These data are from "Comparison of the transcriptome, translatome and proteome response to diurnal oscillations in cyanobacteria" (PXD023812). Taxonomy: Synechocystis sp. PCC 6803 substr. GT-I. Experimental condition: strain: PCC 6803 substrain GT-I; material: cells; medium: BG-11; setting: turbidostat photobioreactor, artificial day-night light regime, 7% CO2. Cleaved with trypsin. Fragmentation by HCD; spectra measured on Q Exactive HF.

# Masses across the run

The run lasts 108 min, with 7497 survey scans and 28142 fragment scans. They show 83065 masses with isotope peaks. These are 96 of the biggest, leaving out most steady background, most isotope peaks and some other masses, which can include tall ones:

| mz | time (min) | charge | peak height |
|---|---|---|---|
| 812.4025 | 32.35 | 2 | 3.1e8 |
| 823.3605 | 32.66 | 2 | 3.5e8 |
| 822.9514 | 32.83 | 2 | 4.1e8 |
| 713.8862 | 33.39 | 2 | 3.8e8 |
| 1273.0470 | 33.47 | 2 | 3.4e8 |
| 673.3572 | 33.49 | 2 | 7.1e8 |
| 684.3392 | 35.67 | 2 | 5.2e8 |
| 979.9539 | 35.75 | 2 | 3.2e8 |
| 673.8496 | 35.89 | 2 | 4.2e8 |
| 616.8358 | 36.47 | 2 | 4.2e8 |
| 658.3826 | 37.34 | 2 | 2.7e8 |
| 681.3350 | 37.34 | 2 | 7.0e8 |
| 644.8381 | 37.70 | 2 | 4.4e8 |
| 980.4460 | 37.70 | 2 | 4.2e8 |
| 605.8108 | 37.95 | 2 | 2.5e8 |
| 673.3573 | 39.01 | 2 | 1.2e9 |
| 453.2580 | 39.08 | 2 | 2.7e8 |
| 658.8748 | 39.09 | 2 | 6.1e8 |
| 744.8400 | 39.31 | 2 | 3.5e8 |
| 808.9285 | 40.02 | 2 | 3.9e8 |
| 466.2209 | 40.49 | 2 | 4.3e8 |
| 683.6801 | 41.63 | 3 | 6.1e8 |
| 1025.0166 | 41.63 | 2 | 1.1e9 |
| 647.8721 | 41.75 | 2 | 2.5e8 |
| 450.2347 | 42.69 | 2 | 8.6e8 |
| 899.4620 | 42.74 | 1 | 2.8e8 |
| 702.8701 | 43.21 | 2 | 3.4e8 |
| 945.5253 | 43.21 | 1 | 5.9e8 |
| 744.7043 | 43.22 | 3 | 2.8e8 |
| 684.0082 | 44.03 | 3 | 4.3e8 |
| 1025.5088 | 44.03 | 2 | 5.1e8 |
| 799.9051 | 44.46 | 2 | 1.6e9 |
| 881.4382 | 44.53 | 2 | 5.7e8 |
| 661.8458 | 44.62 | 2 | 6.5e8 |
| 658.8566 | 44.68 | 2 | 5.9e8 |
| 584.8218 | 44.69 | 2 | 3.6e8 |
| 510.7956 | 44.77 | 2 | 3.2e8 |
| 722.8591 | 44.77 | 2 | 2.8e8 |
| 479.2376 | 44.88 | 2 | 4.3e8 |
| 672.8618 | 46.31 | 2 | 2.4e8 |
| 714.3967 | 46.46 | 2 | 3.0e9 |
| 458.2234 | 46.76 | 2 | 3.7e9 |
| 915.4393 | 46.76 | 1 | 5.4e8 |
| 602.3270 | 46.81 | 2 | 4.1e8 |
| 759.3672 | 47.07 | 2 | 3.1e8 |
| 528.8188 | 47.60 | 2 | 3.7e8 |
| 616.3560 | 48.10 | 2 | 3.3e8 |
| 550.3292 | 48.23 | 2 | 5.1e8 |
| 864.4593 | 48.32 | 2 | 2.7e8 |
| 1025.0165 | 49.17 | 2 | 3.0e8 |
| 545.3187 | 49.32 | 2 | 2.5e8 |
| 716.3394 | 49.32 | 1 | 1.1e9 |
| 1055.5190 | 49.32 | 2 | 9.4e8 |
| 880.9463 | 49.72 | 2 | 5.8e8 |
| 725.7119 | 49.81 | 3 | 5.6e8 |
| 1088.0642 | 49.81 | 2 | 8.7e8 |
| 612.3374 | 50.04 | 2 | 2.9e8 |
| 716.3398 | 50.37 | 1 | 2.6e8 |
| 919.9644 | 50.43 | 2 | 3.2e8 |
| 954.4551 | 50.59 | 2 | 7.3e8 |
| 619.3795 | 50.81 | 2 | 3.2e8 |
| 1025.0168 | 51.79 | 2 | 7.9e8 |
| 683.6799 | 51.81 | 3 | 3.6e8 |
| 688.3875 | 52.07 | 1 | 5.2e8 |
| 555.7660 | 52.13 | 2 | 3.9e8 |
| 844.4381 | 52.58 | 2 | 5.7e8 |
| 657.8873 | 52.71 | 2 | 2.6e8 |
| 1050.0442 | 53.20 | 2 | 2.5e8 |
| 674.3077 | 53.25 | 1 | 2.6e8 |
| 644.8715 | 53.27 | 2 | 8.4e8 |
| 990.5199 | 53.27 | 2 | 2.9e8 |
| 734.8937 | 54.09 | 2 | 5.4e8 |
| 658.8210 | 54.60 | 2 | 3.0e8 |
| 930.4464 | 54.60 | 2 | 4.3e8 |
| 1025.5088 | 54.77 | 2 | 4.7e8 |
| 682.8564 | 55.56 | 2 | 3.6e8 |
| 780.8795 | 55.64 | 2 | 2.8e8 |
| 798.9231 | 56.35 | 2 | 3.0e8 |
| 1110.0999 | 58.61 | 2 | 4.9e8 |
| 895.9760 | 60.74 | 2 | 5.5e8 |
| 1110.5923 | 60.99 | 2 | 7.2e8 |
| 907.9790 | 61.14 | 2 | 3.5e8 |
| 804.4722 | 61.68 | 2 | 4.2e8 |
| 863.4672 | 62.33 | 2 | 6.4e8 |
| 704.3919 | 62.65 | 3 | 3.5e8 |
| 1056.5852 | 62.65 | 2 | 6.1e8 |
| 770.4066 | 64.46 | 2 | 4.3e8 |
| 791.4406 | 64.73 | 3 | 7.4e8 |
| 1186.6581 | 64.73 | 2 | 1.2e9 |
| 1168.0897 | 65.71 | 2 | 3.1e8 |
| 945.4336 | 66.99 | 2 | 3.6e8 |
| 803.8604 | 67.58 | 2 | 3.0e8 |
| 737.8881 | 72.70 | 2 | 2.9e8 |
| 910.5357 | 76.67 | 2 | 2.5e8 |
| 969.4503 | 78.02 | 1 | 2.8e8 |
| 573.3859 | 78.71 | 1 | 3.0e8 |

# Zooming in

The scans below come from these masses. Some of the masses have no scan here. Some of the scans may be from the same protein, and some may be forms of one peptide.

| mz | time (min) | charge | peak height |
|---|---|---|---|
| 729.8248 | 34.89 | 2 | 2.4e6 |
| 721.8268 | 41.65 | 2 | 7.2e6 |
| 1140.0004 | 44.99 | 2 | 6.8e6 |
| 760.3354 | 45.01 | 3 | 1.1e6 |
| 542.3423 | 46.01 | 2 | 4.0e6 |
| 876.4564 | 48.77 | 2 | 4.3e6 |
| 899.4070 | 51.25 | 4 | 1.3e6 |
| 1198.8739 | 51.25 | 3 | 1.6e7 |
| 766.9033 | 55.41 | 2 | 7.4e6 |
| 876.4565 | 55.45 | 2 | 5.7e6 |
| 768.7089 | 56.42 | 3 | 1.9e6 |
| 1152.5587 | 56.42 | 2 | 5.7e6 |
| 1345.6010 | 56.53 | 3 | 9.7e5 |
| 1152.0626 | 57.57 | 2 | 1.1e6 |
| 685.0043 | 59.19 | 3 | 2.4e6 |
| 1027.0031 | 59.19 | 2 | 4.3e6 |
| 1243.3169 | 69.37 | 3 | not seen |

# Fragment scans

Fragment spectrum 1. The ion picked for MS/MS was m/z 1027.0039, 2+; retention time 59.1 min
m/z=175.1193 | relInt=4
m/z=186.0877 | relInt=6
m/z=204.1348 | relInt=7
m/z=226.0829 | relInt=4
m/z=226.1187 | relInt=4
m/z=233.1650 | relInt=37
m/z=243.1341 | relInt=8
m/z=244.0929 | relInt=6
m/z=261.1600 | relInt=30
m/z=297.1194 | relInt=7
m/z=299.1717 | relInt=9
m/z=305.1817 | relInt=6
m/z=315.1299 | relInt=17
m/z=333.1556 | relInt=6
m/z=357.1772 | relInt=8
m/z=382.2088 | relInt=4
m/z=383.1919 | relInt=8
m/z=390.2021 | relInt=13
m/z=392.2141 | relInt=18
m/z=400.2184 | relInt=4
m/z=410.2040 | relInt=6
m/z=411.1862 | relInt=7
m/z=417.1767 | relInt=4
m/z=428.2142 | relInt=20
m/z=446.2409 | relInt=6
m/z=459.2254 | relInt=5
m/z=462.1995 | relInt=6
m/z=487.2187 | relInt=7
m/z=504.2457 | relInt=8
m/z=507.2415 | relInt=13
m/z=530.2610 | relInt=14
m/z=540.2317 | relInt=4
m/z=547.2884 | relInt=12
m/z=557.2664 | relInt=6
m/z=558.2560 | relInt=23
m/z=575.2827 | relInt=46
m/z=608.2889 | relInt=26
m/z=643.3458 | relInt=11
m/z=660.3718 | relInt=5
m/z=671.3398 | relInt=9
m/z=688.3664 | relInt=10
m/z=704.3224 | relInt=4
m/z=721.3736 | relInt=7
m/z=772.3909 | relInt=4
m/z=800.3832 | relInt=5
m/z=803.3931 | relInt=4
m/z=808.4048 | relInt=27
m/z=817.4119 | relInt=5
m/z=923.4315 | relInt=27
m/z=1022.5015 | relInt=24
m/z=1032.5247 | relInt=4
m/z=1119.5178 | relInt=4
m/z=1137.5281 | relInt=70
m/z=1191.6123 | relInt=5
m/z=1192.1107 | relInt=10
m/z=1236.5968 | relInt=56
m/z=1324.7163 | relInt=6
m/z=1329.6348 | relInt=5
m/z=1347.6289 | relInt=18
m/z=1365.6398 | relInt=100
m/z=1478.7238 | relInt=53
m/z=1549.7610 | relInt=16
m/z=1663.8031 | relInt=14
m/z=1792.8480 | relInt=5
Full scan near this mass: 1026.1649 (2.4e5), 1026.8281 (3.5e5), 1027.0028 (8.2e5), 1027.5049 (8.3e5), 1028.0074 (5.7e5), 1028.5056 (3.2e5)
Candidates, best first:
1. FLENAIEVDVDSLTDSTGK: 0.99
Annotated peaks:
204.13,y2+
305.18,y3+
392.21,y4+
507.24,y5+
608.29,y6+
721.37,y7+
808.40,y8+
923.43,y9+
1022.50,y10+
1137.53,y11+
1236.60,y12+
1365.64,y13+
1478.72,y14+
1549.76,y15+
1663.80,y16+
1792.85,y17+
261.16,b2+
390.20,b3+
504.25,b4+
575.28,b5+
688.37,b6+
817.41,b7+
1119.52,y11-H2O+
1347.63,y13-H2O+
487.22,b4-NH3+
558.26,b5-NH3+
671.34,b6-NH3+
800.38,b7-NH3+
233.17,a2+
547.29,a5+
660.37,a6+
186.09,int NA
226.08,int EN-H2O
243.13,int LE
244.09,int EN
297.12,int ENA-H2O
299.17,int NAI
315.13,int ENA
357.18,int LEN
428.21,int LENA

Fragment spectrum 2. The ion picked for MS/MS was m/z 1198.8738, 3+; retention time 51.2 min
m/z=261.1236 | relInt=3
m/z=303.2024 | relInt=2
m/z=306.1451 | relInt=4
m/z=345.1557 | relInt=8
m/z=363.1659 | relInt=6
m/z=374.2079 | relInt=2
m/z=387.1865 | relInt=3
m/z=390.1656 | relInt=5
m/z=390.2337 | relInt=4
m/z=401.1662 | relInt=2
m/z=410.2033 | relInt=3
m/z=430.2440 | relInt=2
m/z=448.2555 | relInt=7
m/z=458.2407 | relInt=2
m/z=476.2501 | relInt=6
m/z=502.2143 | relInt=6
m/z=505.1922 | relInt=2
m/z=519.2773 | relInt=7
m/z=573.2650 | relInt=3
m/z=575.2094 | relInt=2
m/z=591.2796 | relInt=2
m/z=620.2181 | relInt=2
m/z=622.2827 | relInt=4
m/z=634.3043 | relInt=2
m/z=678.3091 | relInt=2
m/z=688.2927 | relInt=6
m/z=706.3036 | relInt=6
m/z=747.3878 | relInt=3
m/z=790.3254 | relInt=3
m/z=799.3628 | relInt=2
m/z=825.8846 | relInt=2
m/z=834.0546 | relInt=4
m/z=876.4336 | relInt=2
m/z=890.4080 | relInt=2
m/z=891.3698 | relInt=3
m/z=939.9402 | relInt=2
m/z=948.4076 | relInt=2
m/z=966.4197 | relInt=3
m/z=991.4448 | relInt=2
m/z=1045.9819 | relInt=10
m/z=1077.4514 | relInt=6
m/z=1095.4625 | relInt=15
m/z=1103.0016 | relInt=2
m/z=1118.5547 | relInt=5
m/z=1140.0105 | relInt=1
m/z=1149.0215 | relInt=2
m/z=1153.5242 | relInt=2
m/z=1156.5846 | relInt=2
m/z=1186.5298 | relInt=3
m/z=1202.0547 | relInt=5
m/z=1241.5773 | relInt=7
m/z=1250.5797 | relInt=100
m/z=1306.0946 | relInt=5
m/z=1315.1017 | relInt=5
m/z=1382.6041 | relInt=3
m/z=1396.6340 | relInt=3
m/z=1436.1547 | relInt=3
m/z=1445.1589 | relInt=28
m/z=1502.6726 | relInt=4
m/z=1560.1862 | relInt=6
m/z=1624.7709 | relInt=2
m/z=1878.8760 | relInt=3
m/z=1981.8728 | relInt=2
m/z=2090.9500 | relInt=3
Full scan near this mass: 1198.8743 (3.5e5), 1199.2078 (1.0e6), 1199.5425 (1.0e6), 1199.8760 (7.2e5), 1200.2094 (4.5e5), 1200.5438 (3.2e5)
Candidates, best first:
1. GFTGIDDPYEPPTNPDVEC(cam)RTDLEELDESVGK: 0.99
Annotated peaks:
303.20,y3+
390.23,y4+
519.28,y5+
634.30,y6+
747.39,y7+
876.43,y8+
1118.55,y10+
825.88,y14++
890.41,y15++
1878.88,y16+
939.94,y16++
2090.95,y18+
1045.98,y18++
1103.00,y19++
1153.52,y20++
1202.05,y21++
1250.58,y22++
1315.10,y23++
1396.63,y24++
1445.16,y25++
1502.67,y26++
1560.19,y27++
306.15,b3+
363.17,b4+
476.25,b5+
591.28,b6+
706.30,b7+
966.42,b9+
1095.46,b10+
1241.58,y22-H2O++
1306.09,y23-H2O++
1436.15,y25-H2O++
345.16,b4-H2O+
458.24,b5-H2O+
573.27,b6-H2O+
688.29,b7-H2O+
948.41,b9-H2O+
1077.45,b10-H2O+
448.26,a5+
678.31,a7+
261.12,int PY
387.19,int TGID
390.17,int PYE
401.17,int GIDD
410.20,int PPTN
505.19,int DPYE
622.28,int PPTNPD

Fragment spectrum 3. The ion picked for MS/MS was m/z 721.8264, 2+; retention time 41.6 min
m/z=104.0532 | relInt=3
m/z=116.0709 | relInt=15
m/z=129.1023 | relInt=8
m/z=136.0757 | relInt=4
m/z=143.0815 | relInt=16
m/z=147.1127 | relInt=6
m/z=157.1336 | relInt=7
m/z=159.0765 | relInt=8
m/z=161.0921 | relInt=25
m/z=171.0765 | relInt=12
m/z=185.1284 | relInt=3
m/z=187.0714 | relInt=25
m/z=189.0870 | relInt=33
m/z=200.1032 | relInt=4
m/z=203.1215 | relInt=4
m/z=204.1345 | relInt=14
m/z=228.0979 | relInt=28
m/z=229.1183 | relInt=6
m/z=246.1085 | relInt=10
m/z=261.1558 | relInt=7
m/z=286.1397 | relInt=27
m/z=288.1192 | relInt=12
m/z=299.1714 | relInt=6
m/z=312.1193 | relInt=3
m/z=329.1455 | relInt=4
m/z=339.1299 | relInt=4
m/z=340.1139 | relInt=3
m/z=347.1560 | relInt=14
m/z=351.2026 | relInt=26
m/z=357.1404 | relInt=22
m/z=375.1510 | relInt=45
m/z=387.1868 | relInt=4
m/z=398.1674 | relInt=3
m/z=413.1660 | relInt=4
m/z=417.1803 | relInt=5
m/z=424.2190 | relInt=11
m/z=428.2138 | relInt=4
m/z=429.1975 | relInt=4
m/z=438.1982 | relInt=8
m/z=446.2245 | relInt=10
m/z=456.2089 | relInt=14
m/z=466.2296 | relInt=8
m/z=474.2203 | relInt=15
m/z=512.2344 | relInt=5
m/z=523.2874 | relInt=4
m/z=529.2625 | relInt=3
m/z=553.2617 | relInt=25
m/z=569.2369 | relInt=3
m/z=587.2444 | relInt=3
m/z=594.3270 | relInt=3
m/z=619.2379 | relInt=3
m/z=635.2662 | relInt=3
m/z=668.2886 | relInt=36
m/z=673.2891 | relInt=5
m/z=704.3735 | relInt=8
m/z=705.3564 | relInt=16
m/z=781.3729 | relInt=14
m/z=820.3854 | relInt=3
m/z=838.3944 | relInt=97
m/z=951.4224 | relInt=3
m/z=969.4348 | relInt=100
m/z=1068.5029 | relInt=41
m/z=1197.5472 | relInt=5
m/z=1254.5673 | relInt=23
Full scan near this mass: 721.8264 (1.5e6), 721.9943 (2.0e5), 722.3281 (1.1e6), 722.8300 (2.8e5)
Candidates, best first:
1. STGEVMGIDSDFGK: 0.99
Annotated peaks:
147.11,y1+
204.13,y2+
351.20,y3+
466.23,y4+
553.26,y5+
668.29,y6+
781.37,y7+
838.39,y8+
969.43,y9+
1068.50,y10+
1197.55,y11+
1254.57,y12+
189.09,b2+
246.11,b3+
375.15,b4+
474.22,b5+
129.10,y1-H2O+
820.39,y8-H2O+
951.42,y9-H2O+
171.08,b2-H2O+
228.10,b3-H2O+
357.14,b4-H2O+
456.21,b5-H2O+
587.24,b6-H2O+
161.09,a2+
347.16,a4+
446.22,a5+
159.08,int TG
187.07,int GE
229.12,int EV
286.14,int GEV
288.12,int TGE
387.19,int TGEV
417.18,int GEVM
104.05,imm(M)

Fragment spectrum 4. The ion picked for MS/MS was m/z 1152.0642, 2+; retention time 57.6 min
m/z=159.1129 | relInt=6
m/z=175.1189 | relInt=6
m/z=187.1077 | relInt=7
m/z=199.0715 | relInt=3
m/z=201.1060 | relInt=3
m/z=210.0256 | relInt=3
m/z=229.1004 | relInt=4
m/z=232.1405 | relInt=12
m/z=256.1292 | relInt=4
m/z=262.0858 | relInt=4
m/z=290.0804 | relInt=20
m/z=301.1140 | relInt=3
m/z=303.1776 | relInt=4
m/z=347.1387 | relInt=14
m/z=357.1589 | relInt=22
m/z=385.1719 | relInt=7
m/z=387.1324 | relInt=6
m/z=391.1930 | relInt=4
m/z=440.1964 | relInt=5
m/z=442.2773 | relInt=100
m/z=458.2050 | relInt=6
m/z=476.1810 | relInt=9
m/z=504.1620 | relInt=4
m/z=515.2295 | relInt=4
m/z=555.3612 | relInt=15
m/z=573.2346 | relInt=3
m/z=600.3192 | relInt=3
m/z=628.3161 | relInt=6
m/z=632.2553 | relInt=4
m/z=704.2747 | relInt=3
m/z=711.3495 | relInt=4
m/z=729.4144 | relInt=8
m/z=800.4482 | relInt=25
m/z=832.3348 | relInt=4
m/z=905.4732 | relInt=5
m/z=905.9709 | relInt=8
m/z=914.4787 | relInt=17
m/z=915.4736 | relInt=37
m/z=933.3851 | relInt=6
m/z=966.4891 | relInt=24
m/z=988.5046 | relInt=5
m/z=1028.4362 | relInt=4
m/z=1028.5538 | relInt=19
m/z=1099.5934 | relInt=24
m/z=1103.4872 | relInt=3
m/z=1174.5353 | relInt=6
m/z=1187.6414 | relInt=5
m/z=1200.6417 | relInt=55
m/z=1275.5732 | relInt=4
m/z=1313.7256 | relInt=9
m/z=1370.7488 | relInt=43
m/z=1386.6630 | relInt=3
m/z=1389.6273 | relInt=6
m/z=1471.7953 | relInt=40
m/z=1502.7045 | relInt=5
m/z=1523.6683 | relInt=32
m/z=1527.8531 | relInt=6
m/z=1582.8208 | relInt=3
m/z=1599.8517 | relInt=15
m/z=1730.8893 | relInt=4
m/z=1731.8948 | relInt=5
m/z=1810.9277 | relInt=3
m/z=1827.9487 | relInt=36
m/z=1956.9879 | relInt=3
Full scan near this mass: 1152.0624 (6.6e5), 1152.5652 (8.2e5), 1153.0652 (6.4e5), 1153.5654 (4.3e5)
Candidates, best first:
1. NGQIQFIINTPSGEESQLDGR: 0.50
2. something else: 0.50
Annotated peaks:
175.12,y1+
232.14,y2+
1174.54,y11+
1275.57,y12+
1389.63,y13+
1502.70,y14+
1028.55,b9+

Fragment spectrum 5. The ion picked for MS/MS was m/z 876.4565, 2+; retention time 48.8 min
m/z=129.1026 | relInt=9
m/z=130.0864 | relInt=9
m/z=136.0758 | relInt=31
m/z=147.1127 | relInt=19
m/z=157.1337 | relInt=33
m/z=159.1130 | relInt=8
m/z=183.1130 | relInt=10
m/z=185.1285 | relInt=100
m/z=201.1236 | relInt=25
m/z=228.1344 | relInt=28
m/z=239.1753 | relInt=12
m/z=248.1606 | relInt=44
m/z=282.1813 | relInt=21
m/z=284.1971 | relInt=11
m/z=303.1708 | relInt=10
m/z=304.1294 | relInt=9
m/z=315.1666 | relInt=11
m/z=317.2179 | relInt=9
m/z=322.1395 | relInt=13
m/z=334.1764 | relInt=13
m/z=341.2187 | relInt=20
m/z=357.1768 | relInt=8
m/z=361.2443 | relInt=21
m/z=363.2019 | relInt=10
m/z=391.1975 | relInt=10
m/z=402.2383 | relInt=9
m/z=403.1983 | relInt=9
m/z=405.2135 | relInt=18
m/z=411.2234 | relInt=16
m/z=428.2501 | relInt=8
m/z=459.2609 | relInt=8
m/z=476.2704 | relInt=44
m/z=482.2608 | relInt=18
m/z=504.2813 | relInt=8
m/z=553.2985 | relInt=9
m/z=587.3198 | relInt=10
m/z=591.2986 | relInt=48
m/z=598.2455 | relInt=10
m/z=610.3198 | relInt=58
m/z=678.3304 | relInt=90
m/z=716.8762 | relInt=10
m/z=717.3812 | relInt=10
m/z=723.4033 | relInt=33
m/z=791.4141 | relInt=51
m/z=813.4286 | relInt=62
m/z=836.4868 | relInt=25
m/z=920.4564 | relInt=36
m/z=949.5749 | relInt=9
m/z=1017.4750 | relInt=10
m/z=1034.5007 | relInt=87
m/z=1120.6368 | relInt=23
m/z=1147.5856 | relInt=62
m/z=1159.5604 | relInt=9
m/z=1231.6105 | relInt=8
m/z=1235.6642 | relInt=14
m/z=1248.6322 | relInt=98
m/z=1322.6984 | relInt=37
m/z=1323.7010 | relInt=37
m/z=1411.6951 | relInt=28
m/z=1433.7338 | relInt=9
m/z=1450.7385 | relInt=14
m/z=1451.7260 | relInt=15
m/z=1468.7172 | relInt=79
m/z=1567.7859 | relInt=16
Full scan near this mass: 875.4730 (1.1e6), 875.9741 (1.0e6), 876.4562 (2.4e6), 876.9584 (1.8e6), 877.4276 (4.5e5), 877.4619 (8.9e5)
Candidates, best first:
1. LAVGYTLNEISN(deam)DITK: 0.99
Annotated peaks:
147.11,y1+
248.16,y2+
361.24,y3+
476.27,y4+
591.30,y5+
678.33,y6+
791.41,y7+
920.46,y8+
1034.50,y9+
1147.59,y10+
1248.63,y11+
1411.70,y12+
1468.72,y13+
1567.79,y14+
185.13,b2+
284.20,b3+
341.22,b4+
504.28,b5+
129.10,y1-H2O+
130.09,y1-NH3+
1017.48,y9-NH3+
1231.61,y11-NH3+
587.32,b6-H2O+
157.13,a2+
183.11,int IS-H2O
201.12,int IS
228.13,int LN
304.13,int GYT-H2O
322.14,int GYT
357.18,int LNE
391.20,int AVGY
136.08,imm(Y)

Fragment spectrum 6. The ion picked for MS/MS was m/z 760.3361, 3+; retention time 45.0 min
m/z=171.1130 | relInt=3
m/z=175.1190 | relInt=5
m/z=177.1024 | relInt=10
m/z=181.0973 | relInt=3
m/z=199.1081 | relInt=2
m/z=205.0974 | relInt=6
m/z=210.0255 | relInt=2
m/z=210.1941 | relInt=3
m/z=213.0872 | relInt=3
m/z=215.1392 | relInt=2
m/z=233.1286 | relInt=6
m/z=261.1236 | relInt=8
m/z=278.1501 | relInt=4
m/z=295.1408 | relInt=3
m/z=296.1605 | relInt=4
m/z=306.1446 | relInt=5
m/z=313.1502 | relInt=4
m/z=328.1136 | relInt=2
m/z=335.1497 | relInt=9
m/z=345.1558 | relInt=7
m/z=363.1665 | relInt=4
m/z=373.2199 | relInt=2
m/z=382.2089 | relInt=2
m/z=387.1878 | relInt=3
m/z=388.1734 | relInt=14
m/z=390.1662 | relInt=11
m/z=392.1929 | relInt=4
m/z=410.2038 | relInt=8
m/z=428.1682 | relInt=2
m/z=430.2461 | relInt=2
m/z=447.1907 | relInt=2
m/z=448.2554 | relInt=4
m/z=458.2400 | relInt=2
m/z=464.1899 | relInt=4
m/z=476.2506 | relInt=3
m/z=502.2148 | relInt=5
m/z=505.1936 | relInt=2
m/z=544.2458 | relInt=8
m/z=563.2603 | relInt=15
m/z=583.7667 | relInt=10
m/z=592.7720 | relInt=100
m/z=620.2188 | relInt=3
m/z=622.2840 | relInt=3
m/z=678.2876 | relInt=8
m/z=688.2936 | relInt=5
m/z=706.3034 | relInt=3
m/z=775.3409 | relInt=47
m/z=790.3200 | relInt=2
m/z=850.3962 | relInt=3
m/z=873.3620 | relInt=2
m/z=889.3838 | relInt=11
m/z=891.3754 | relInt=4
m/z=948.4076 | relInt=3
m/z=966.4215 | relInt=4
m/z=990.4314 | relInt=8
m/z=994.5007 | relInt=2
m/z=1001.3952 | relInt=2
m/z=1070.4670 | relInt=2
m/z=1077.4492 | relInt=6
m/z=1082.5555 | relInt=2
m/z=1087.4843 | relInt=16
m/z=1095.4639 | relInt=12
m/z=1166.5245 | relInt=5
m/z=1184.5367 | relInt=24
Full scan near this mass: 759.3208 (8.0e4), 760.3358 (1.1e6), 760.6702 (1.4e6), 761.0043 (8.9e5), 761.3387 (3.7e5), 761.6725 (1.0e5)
Against scan 2, the neutral mass is about 1315.61 Da lighter. The peaks in common include scan 2's b3+, b4+, b5+, b7+, b9+ and b10+. Moved by the same mass, divided by the ion's charge: that scan's y16+ to 563.26 (y4+ here), y18+ to 775.34 (y6+ here), y18++ to 388.17 (y6++ here), y21++ to 544.25 (y9++ here), y22++ to 592.77 (y10++ here).
Candidates, best first:
1. GFTGIDDPYEPPTNPDVEC(cam)R: 0.99
Annotated peaks:
175.12,y1+
335.15,y2+
464.19,y3+
563.26,y4+
678.29,y5+
775.34,y6+
388.17,y6++
889.38,y7+
990.43,y8+
1087.48,y9+
544.25,y9++
1184.54,y10+
592.77,y10++
205.10,b2+
306.14,b3+
363.17,b4+
476.25,b5+
706.30,b7+
966.42,b9+
1095.46,b10+
1070.47,y9-NH3+
1166.52,y10-H2O+
583.77,y10-H2O++
345.16,b4-H2O+
458.24,b5-H2O+
688.29,b7-H2O+
948.41,b9-H2O+
1077.45,b10-H2O+
177.10,a2+
278.15,a3+
448.26,a5+
171.11,int GI
181.10,int PT-H2O
199.11,int PT
213.09,int DP
233.13,int PY-CO
261.12,int PY
295.14,int PTN-H2O
296.16,int PPT
313.15,int PTN
328.11,int DDP
387.19,int TGID
390.17,int PYE
410.20,int PPTN
505.19,int DPYE
622.28,int PPTNPD

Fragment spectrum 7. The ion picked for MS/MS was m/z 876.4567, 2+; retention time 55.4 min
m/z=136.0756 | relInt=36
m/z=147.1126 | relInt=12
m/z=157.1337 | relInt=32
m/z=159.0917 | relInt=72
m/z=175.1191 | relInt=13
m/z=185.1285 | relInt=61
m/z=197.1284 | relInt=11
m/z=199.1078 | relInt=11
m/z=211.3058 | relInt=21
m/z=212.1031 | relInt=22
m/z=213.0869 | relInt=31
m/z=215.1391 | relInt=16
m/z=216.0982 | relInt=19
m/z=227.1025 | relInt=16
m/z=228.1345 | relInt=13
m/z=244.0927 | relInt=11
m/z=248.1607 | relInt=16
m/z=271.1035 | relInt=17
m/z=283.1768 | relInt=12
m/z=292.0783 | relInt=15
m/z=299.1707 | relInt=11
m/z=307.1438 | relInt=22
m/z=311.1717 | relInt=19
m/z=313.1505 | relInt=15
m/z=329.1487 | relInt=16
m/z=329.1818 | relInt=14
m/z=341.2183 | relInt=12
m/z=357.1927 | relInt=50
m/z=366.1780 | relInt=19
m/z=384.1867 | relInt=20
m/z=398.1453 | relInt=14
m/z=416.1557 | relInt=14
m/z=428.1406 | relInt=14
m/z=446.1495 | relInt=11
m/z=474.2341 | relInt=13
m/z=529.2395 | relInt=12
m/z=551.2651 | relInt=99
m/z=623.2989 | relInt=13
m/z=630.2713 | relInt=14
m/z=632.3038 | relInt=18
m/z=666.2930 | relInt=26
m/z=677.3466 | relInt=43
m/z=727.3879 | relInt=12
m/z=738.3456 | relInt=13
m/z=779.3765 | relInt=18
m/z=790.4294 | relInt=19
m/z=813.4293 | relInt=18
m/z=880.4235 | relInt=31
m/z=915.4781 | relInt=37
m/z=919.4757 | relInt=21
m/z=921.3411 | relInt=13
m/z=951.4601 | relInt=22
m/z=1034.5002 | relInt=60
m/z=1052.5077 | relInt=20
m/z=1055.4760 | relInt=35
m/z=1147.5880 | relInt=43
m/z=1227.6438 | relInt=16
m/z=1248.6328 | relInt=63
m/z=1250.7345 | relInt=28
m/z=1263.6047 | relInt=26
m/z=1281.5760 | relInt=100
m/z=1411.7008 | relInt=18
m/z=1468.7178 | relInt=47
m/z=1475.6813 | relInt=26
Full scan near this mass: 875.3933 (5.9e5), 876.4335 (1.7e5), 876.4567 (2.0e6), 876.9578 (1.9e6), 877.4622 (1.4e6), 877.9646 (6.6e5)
The same precursor as scan 5, but 7 min later. A modification may sit on another residue here, which would move the fragments between the two sites. Recurring here: scan 5's b4+, y1+, y2+, y9+, y10+, y11+, y12+ and y13+.
Candidates, best first:
1. LAVGYTLN(deam)EISNDITK: 0.99
Annotated peaks:
147.11,y1+
248.16,y2+
677.35,y6+
790.43,y7+
919.48,y8+
1034.50,y9+
1147.59,y10+
1248.63,y11+
1411.70,y12+
1468.72,y13+
185.13,b2+
341.22,b4+
157.13,a2+
228.13,int AVG
136.08,imm(Y)

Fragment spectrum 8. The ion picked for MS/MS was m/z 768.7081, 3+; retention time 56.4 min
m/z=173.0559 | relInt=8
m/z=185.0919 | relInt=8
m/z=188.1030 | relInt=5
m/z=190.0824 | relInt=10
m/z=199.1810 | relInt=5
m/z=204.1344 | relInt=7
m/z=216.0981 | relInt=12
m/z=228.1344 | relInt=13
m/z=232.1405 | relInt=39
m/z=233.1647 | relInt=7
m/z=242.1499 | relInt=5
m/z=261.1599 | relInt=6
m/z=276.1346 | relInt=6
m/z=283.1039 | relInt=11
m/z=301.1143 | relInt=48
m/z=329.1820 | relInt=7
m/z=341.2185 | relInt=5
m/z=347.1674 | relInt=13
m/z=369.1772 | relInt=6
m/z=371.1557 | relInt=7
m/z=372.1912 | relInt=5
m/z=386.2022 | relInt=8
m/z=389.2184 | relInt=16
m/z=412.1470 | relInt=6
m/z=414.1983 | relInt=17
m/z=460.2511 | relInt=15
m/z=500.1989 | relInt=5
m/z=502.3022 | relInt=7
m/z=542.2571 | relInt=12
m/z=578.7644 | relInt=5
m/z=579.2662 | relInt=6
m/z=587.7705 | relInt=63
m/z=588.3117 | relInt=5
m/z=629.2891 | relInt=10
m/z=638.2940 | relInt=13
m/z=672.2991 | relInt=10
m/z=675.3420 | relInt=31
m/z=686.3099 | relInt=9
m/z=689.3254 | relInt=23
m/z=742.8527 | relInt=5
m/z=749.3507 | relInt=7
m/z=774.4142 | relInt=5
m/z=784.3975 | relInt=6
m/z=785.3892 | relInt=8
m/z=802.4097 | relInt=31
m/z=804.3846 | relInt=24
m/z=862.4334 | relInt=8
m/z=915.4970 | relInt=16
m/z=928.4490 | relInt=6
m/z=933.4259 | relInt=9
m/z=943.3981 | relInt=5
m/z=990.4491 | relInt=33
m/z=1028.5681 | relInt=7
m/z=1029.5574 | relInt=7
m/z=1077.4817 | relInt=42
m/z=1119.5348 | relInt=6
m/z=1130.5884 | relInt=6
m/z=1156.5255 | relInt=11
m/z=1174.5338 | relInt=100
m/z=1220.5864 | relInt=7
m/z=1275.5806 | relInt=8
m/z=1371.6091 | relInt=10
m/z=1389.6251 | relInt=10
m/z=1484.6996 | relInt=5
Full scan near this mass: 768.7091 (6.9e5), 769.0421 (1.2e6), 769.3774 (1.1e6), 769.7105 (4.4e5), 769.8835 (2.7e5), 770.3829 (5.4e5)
Candidates, best first:
1. N(deam)GQIQFIINTPSGEESQLDGR: 0.95
Annotated peaks:
232.14,y2+
347.17,y3+
460.25,y4+
588.31,y5+
675.34,y6+
804.38,y7+
933.43,y8+
990.45,y9+
1077.48,y10+
1174.53,y11+
587.77,y11++
1275.58,y12+
638.29,y12++
1389.63,y13+
173.06,b2+
301.11,b3+
414.20,b4+
542.26,b5+
689.33,b6+
802.41,b7+
915.50,b8+
1130.59,b10+
1156.53,y11-H2O+
578.76,y11-H2O++
629.29,y12-H2O++
1371.61,y13-H2O+
686.31,y13-H2O++
1484.70,y14-H2O+
742.85,y14-H2O++
283.10,b3-H2O+
672.30,b6-NH3+
784.40,b7-H2O+
785.39,b7-NH3+
386.20,a4+
774.41,a7+
185.09,int PS
188.10,int NT-CO
216.10,int NT
228.13,int IN
233.16,int FI-CO
242.15,int QI
261.16,int FI
276.13,int QF
329.18,int INT
341.22,int IIN
371.16,int PSGE
389.22,int IQF
500.20,int PSGEE
502.30,int IQFI
579.27,y11-H2O++ isotope

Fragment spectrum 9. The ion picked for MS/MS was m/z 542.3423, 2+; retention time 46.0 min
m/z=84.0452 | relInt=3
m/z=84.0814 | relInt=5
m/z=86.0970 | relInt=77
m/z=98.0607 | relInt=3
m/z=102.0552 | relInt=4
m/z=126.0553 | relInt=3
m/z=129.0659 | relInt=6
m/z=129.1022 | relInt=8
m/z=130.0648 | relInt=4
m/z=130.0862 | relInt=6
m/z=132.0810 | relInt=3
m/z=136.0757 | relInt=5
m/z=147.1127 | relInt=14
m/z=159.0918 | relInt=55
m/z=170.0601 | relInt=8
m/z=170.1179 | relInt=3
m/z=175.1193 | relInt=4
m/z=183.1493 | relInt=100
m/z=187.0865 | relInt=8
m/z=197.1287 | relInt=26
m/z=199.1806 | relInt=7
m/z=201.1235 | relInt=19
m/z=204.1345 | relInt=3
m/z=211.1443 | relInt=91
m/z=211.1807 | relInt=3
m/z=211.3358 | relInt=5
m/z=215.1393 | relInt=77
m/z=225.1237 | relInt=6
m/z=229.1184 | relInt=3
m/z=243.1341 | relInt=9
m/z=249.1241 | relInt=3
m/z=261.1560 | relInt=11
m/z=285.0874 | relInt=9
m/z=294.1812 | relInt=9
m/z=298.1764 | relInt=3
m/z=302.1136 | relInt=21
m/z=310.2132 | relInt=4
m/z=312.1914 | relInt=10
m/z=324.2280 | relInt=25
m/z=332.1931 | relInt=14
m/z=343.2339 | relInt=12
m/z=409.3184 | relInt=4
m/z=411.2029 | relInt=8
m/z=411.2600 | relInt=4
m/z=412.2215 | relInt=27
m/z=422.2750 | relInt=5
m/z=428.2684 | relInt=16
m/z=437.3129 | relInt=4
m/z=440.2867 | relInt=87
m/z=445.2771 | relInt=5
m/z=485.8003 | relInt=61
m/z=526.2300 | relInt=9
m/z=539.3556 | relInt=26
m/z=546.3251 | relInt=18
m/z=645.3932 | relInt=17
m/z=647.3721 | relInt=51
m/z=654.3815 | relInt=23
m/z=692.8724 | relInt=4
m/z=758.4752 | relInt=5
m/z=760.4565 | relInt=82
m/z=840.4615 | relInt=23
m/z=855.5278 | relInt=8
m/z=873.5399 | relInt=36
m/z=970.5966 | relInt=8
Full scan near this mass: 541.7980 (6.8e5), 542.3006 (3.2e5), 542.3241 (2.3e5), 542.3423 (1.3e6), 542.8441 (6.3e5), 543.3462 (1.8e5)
Candidates, best first:
1. LPIITTIAGGK: 0.99
Annotated peaks:
147.11,y1+
204.13,y2+
261.16,y3+
332.19,y4+
445.28,y5+
546.33,y6+
647.37,y7+
760.46,y8+
873.54,y9+
970.60,y10+
485.80,y10++
211.14,b2+
324.23,b3+
437.31,b4+
129.10,y1-H2O+
130.09,y1-NH3+
855.53,y9-H2O+
428.27,y9-H2O++
183.15,a2+
409.32,a4+
129.07,int AG
197.13,int IT-H2O
215.14,int IT
84.08,imm(K-NH3)
86.10,imm(L/I)
Likely co-fragmented peptide: EIWDVPPVK [z=2] - b2+ 243.13, y3+ 343.23, y4+ 440.29, y5+ 539.36, y6+ 654.38, y7+ 840.46

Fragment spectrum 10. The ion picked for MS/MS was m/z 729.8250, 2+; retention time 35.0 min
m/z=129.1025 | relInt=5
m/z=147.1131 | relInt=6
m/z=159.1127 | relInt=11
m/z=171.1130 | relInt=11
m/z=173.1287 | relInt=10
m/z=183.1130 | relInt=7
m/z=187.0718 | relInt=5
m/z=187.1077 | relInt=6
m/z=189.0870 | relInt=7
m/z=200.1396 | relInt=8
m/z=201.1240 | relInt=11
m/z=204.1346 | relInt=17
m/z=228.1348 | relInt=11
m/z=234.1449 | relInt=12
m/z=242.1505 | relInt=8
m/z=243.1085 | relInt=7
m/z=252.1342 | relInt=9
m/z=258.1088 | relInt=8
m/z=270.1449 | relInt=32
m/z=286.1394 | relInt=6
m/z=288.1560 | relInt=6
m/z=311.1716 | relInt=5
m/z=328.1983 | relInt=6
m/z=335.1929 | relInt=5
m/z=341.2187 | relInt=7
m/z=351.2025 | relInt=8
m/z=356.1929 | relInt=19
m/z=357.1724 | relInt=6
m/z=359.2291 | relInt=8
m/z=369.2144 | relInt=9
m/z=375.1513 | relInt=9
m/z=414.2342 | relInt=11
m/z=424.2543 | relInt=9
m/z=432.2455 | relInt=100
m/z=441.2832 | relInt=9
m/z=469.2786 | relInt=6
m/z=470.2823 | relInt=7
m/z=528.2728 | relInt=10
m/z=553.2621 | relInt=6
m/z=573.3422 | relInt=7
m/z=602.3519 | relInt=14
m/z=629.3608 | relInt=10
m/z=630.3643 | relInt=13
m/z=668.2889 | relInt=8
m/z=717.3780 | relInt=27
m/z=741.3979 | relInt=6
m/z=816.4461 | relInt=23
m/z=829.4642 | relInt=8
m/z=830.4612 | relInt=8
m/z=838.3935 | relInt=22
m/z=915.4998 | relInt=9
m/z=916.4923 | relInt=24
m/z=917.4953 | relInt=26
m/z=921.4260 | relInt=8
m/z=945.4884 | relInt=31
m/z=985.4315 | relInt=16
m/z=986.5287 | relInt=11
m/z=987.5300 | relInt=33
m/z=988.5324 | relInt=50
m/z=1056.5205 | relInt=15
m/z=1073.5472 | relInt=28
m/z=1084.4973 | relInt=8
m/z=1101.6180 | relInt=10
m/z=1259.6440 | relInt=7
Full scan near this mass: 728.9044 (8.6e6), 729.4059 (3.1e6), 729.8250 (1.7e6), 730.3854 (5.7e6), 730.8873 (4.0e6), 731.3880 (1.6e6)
Relative to scan 3, this peptide measures about 16.00 Da heavier. Shared peaks include scan 3's b2+, b4+, y1+, y2+, y3+, y5+, y6+ and y8+. Shifted by that mass: that scan's y9+ to 985.43, y10+ to 1084.50.
Candidates, best first:
1. STGEVM(ox)GIDSDFGK: 0.90
Annotated peaks:
147.11,y1+
204.13,y2+
351.20,y3+
553.26,y5+
668.29,y6+
838.39,y8+
985.43,y9+
1084.50,y10+
189.09,b2+
375.15,b4+
129.10,y1-H2O+
187.11,y2-NH3+
921.43,y9-CH4SO+
Likely co-fragmented peptide: LSSVQEVDGIPTSK [z=2] - b2+ 201.12, y2+ 234.14, b3+ 288.16, y3+ 335.19, y4+ 432.25, y6+ 602.35, y7+ 717.38, y8+ 816.45, y9+ 945.49, y10+ 1073.55, y12+ 1259.64

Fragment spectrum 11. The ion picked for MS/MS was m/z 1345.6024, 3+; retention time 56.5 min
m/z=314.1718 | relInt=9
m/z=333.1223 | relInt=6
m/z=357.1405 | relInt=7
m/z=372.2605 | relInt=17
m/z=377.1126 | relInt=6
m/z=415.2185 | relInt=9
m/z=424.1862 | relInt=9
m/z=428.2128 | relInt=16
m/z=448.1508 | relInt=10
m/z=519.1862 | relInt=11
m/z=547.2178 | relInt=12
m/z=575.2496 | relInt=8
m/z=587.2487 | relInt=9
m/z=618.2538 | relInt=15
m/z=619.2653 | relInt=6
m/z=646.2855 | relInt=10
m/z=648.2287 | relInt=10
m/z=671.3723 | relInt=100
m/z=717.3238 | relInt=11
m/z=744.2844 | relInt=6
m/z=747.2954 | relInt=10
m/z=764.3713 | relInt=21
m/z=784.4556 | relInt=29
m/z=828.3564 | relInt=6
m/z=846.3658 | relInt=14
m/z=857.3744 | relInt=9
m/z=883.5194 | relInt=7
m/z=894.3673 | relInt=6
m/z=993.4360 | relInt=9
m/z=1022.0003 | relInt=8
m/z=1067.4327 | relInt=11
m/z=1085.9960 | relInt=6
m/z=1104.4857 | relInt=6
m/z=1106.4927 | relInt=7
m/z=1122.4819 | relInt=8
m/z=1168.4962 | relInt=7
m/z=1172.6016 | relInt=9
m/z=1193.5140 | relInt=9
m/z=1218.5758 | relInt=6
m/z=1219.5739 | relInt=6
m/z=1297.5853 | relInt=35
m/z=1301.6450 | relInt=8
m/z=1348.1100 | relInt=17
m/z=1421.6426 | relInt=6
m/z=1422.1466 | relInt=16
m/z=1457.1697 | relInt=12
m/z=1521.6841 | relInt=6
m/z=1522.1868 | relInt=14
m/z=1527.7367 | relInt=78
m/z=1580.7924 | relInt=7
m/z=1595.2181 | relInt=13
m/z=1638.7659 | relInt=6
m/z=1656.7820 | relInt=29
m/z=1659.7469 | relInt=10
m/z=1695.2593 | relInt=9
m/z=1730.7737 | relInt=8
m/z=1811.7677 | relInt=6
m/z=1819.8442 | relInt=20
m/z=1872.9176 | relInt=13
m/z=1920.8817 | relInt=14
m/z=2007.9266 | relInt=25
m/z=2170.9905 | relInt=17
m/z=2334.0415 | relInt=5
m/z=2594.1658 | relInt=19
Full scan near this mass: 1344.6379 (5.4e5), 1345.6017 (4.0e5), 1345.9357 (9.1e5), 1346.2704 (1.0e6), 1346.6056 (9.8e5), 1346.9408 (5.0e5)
Candidates, best first:
1. VVDTC(cam)AAEFEAFTPYYYSTYEPEEC(cam)EVLPSDKPK: 0.99
Annotated peaks:
372.26,y3+
671.37,y6+
784.46,y7+
883.52,y8+
1172.60,y10+
1301.65,y11+
1527.74,y13+
764.37,y13++
1656.78,y14+
1819.84,y15+
1920.88,y16+
2007.93,y17+
2170.99,y18+
1086.00,y18++
2334.04,y19+
2594.17,y21+
1297.59,y21++
1348.11,y22++
1421.64,y23++
1457.17,y24++
1521.68,y25++
1595.22,y26++
1659.75,y27++
1695.26,y28++
1730.77,y29++
314.17,b3+
415.22,b4+
575.25,b5+
646.29,b6+
717.32,b7+
846.37,b8+
993.44,b9+
1122.48,b10+
1193.51,b11+
1638.77,y14-H2O+
828.36,b8-H2O+
333.12,int TC(cam)A
377.11,int DTC(cam)
424.19,int PYY
428.21,int PSDK
448.15,int DTC(cam)A
587.25,int PYYY
744.28,int PEEC(cam)EV
1422.15,y23++ isotope
1522.19,y25++ isotope

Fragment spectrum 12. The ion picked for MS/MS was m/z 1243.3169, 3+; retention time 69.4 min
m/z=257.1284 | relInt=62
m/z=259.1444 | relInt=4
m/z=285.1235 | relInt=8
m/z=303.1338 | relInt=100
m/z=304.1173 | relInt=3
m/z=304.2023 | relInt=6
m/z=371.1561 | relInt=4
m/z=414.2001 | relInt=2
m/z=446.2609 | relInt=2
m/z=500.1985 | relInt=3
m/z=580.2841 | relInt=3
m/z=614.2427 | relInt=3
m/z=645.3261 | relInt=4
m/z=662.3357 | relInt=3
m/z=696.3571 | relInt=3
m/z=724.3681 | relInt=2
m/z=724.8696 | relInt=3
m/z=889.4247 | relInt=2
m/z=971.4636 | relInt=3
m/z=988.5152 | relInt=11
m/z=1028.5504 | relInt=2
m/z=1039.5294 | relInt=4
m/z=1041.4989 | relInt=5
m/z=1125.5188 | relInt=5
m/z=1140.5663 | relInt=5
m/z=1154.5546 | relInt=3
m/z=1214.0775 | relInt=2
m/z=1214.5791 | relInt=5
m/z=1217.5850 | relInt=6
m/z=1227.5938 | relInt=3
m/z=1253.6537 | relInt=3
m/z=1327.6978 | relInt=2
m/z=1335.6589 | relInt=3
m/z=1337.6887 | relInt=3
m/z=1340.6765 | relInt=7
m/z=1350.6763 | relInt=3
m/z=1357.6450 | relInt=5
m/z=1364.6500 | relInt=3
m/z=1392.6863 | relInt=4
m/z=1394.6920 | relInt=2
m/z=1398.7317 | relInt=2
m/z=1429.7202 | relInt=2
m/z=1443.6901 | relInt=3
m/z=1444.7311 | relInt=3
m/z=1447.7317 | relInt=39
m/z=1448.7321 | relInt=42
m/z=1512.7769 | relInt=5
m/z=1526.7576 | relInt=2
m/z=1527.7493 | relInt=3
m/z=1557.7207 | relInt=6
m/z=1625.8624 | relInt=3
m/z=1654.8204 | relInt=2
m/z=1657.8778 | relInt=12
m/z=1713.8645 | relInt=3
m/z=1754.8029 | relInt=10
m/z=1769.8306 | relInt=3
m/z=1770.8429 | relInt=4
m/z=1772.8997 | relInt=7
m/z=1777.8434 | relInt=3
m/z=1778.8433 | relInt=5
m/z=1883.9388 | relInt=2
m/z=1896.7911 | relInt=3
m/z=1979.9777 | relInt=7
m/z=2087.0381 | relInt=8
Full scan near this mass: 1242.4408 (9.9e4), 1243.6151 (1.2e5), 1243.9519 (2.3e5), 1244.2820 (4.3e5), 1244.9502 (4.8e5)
Candidates, best first:
1. TSDPITLLVN(deam)GDRQIASSPVTLPDFLQNQGFNLR: 0.25
2. TSDPITLLVNGDRQ(deam)IASSPVTLPDFLQNQGFNLR: 0.15
3. something else: 0.60
Localization is not certain.
Annotated peaks, taking the likeliest candidate:
1448.73,y12+
724.87,y12++
1394.69,y25++
304.12,b3+
1227.59,b12+
2087.04,y19-NH3+
1654.82,b31-H2O++

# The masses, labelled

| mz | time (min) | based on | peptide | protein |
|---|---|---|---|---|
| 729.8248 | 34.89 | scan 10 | STGEVM(ox)GIDSDFGK | carB |
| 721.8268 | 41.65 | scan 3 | STGEVMGIDSDFGK | carB |
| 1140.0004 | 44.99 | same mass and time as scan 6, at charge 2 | GFTGIDDPYEPPTNPDVEC(cam)R | cysC |
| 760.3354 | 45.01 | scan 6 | GFTGIDDPYEPPTNPDVEC(cam)R | cysC |
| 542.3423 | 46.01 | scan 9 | LPIITTIAGGK | carB |
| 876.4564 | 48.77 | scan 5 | LAVGYTLNEISN(deam)DITK | carB |
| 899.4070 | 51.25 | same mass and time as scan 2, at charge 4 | GFTGIDDPYEPPTNPDVEC(cam)RTDLEELDESVGK | cysC |
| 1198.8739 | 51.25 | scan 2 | GFTGIDDPYEPPTNPDVEC(cam)RTDLEELDESVGK | cysC |
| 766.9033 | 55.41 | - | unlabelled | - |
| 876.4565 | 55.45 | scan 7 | LAVGYTLN(deam)EISNDITK | carB |
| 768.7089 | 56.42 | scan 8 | N(deam)GQIQFIINTPSGEESQLDGR | carB |
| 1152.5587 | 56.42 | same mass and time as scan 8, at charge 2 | N(deam)GQIQFIINTPSGEESQLDGR | carB |
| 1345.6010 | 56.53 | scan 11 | VVDTC(cam)AAEFEAFTPYYYSTYEPEEC(cam)EVLPSDKPK | carB |
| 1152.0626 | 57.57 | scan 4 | NGQIQFIINTPSGEESQLDGR (uncertain) | carB, if the peptide is right |
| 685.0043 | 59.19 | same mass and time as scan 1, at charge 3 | FLENAIEVDVDSLTDSTGK | carB |
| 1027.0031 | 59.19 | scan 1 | FLENAIEVDVDSLTDSTGK | carB |
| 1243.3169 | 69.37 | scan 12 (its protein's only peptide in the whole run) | TSDPITLLVN(deam)GDRQIASSPVTLPDFLQNQGFNLR (only a guess) | ycf40, if the peptide is right (rests on one peptide) |

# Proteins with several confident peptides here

- Scans 1, 3, 5, 7, 8, 9, 10 and 11: 6 peptides of Carbamoyl phosphate synthase large chain (carB, Q55756). These scans cover residues 327-342, 527-560, 762-780, 921-934, 1016-1036 and 1047-1057 of its 1081 residues. Scan 4 may belong here too.
- Scans 2 and 6: 2 peptides of Probable adenylyl-sulfate kinase (cysC, P72940). These scans cover residues 133-164 of its 177 residues.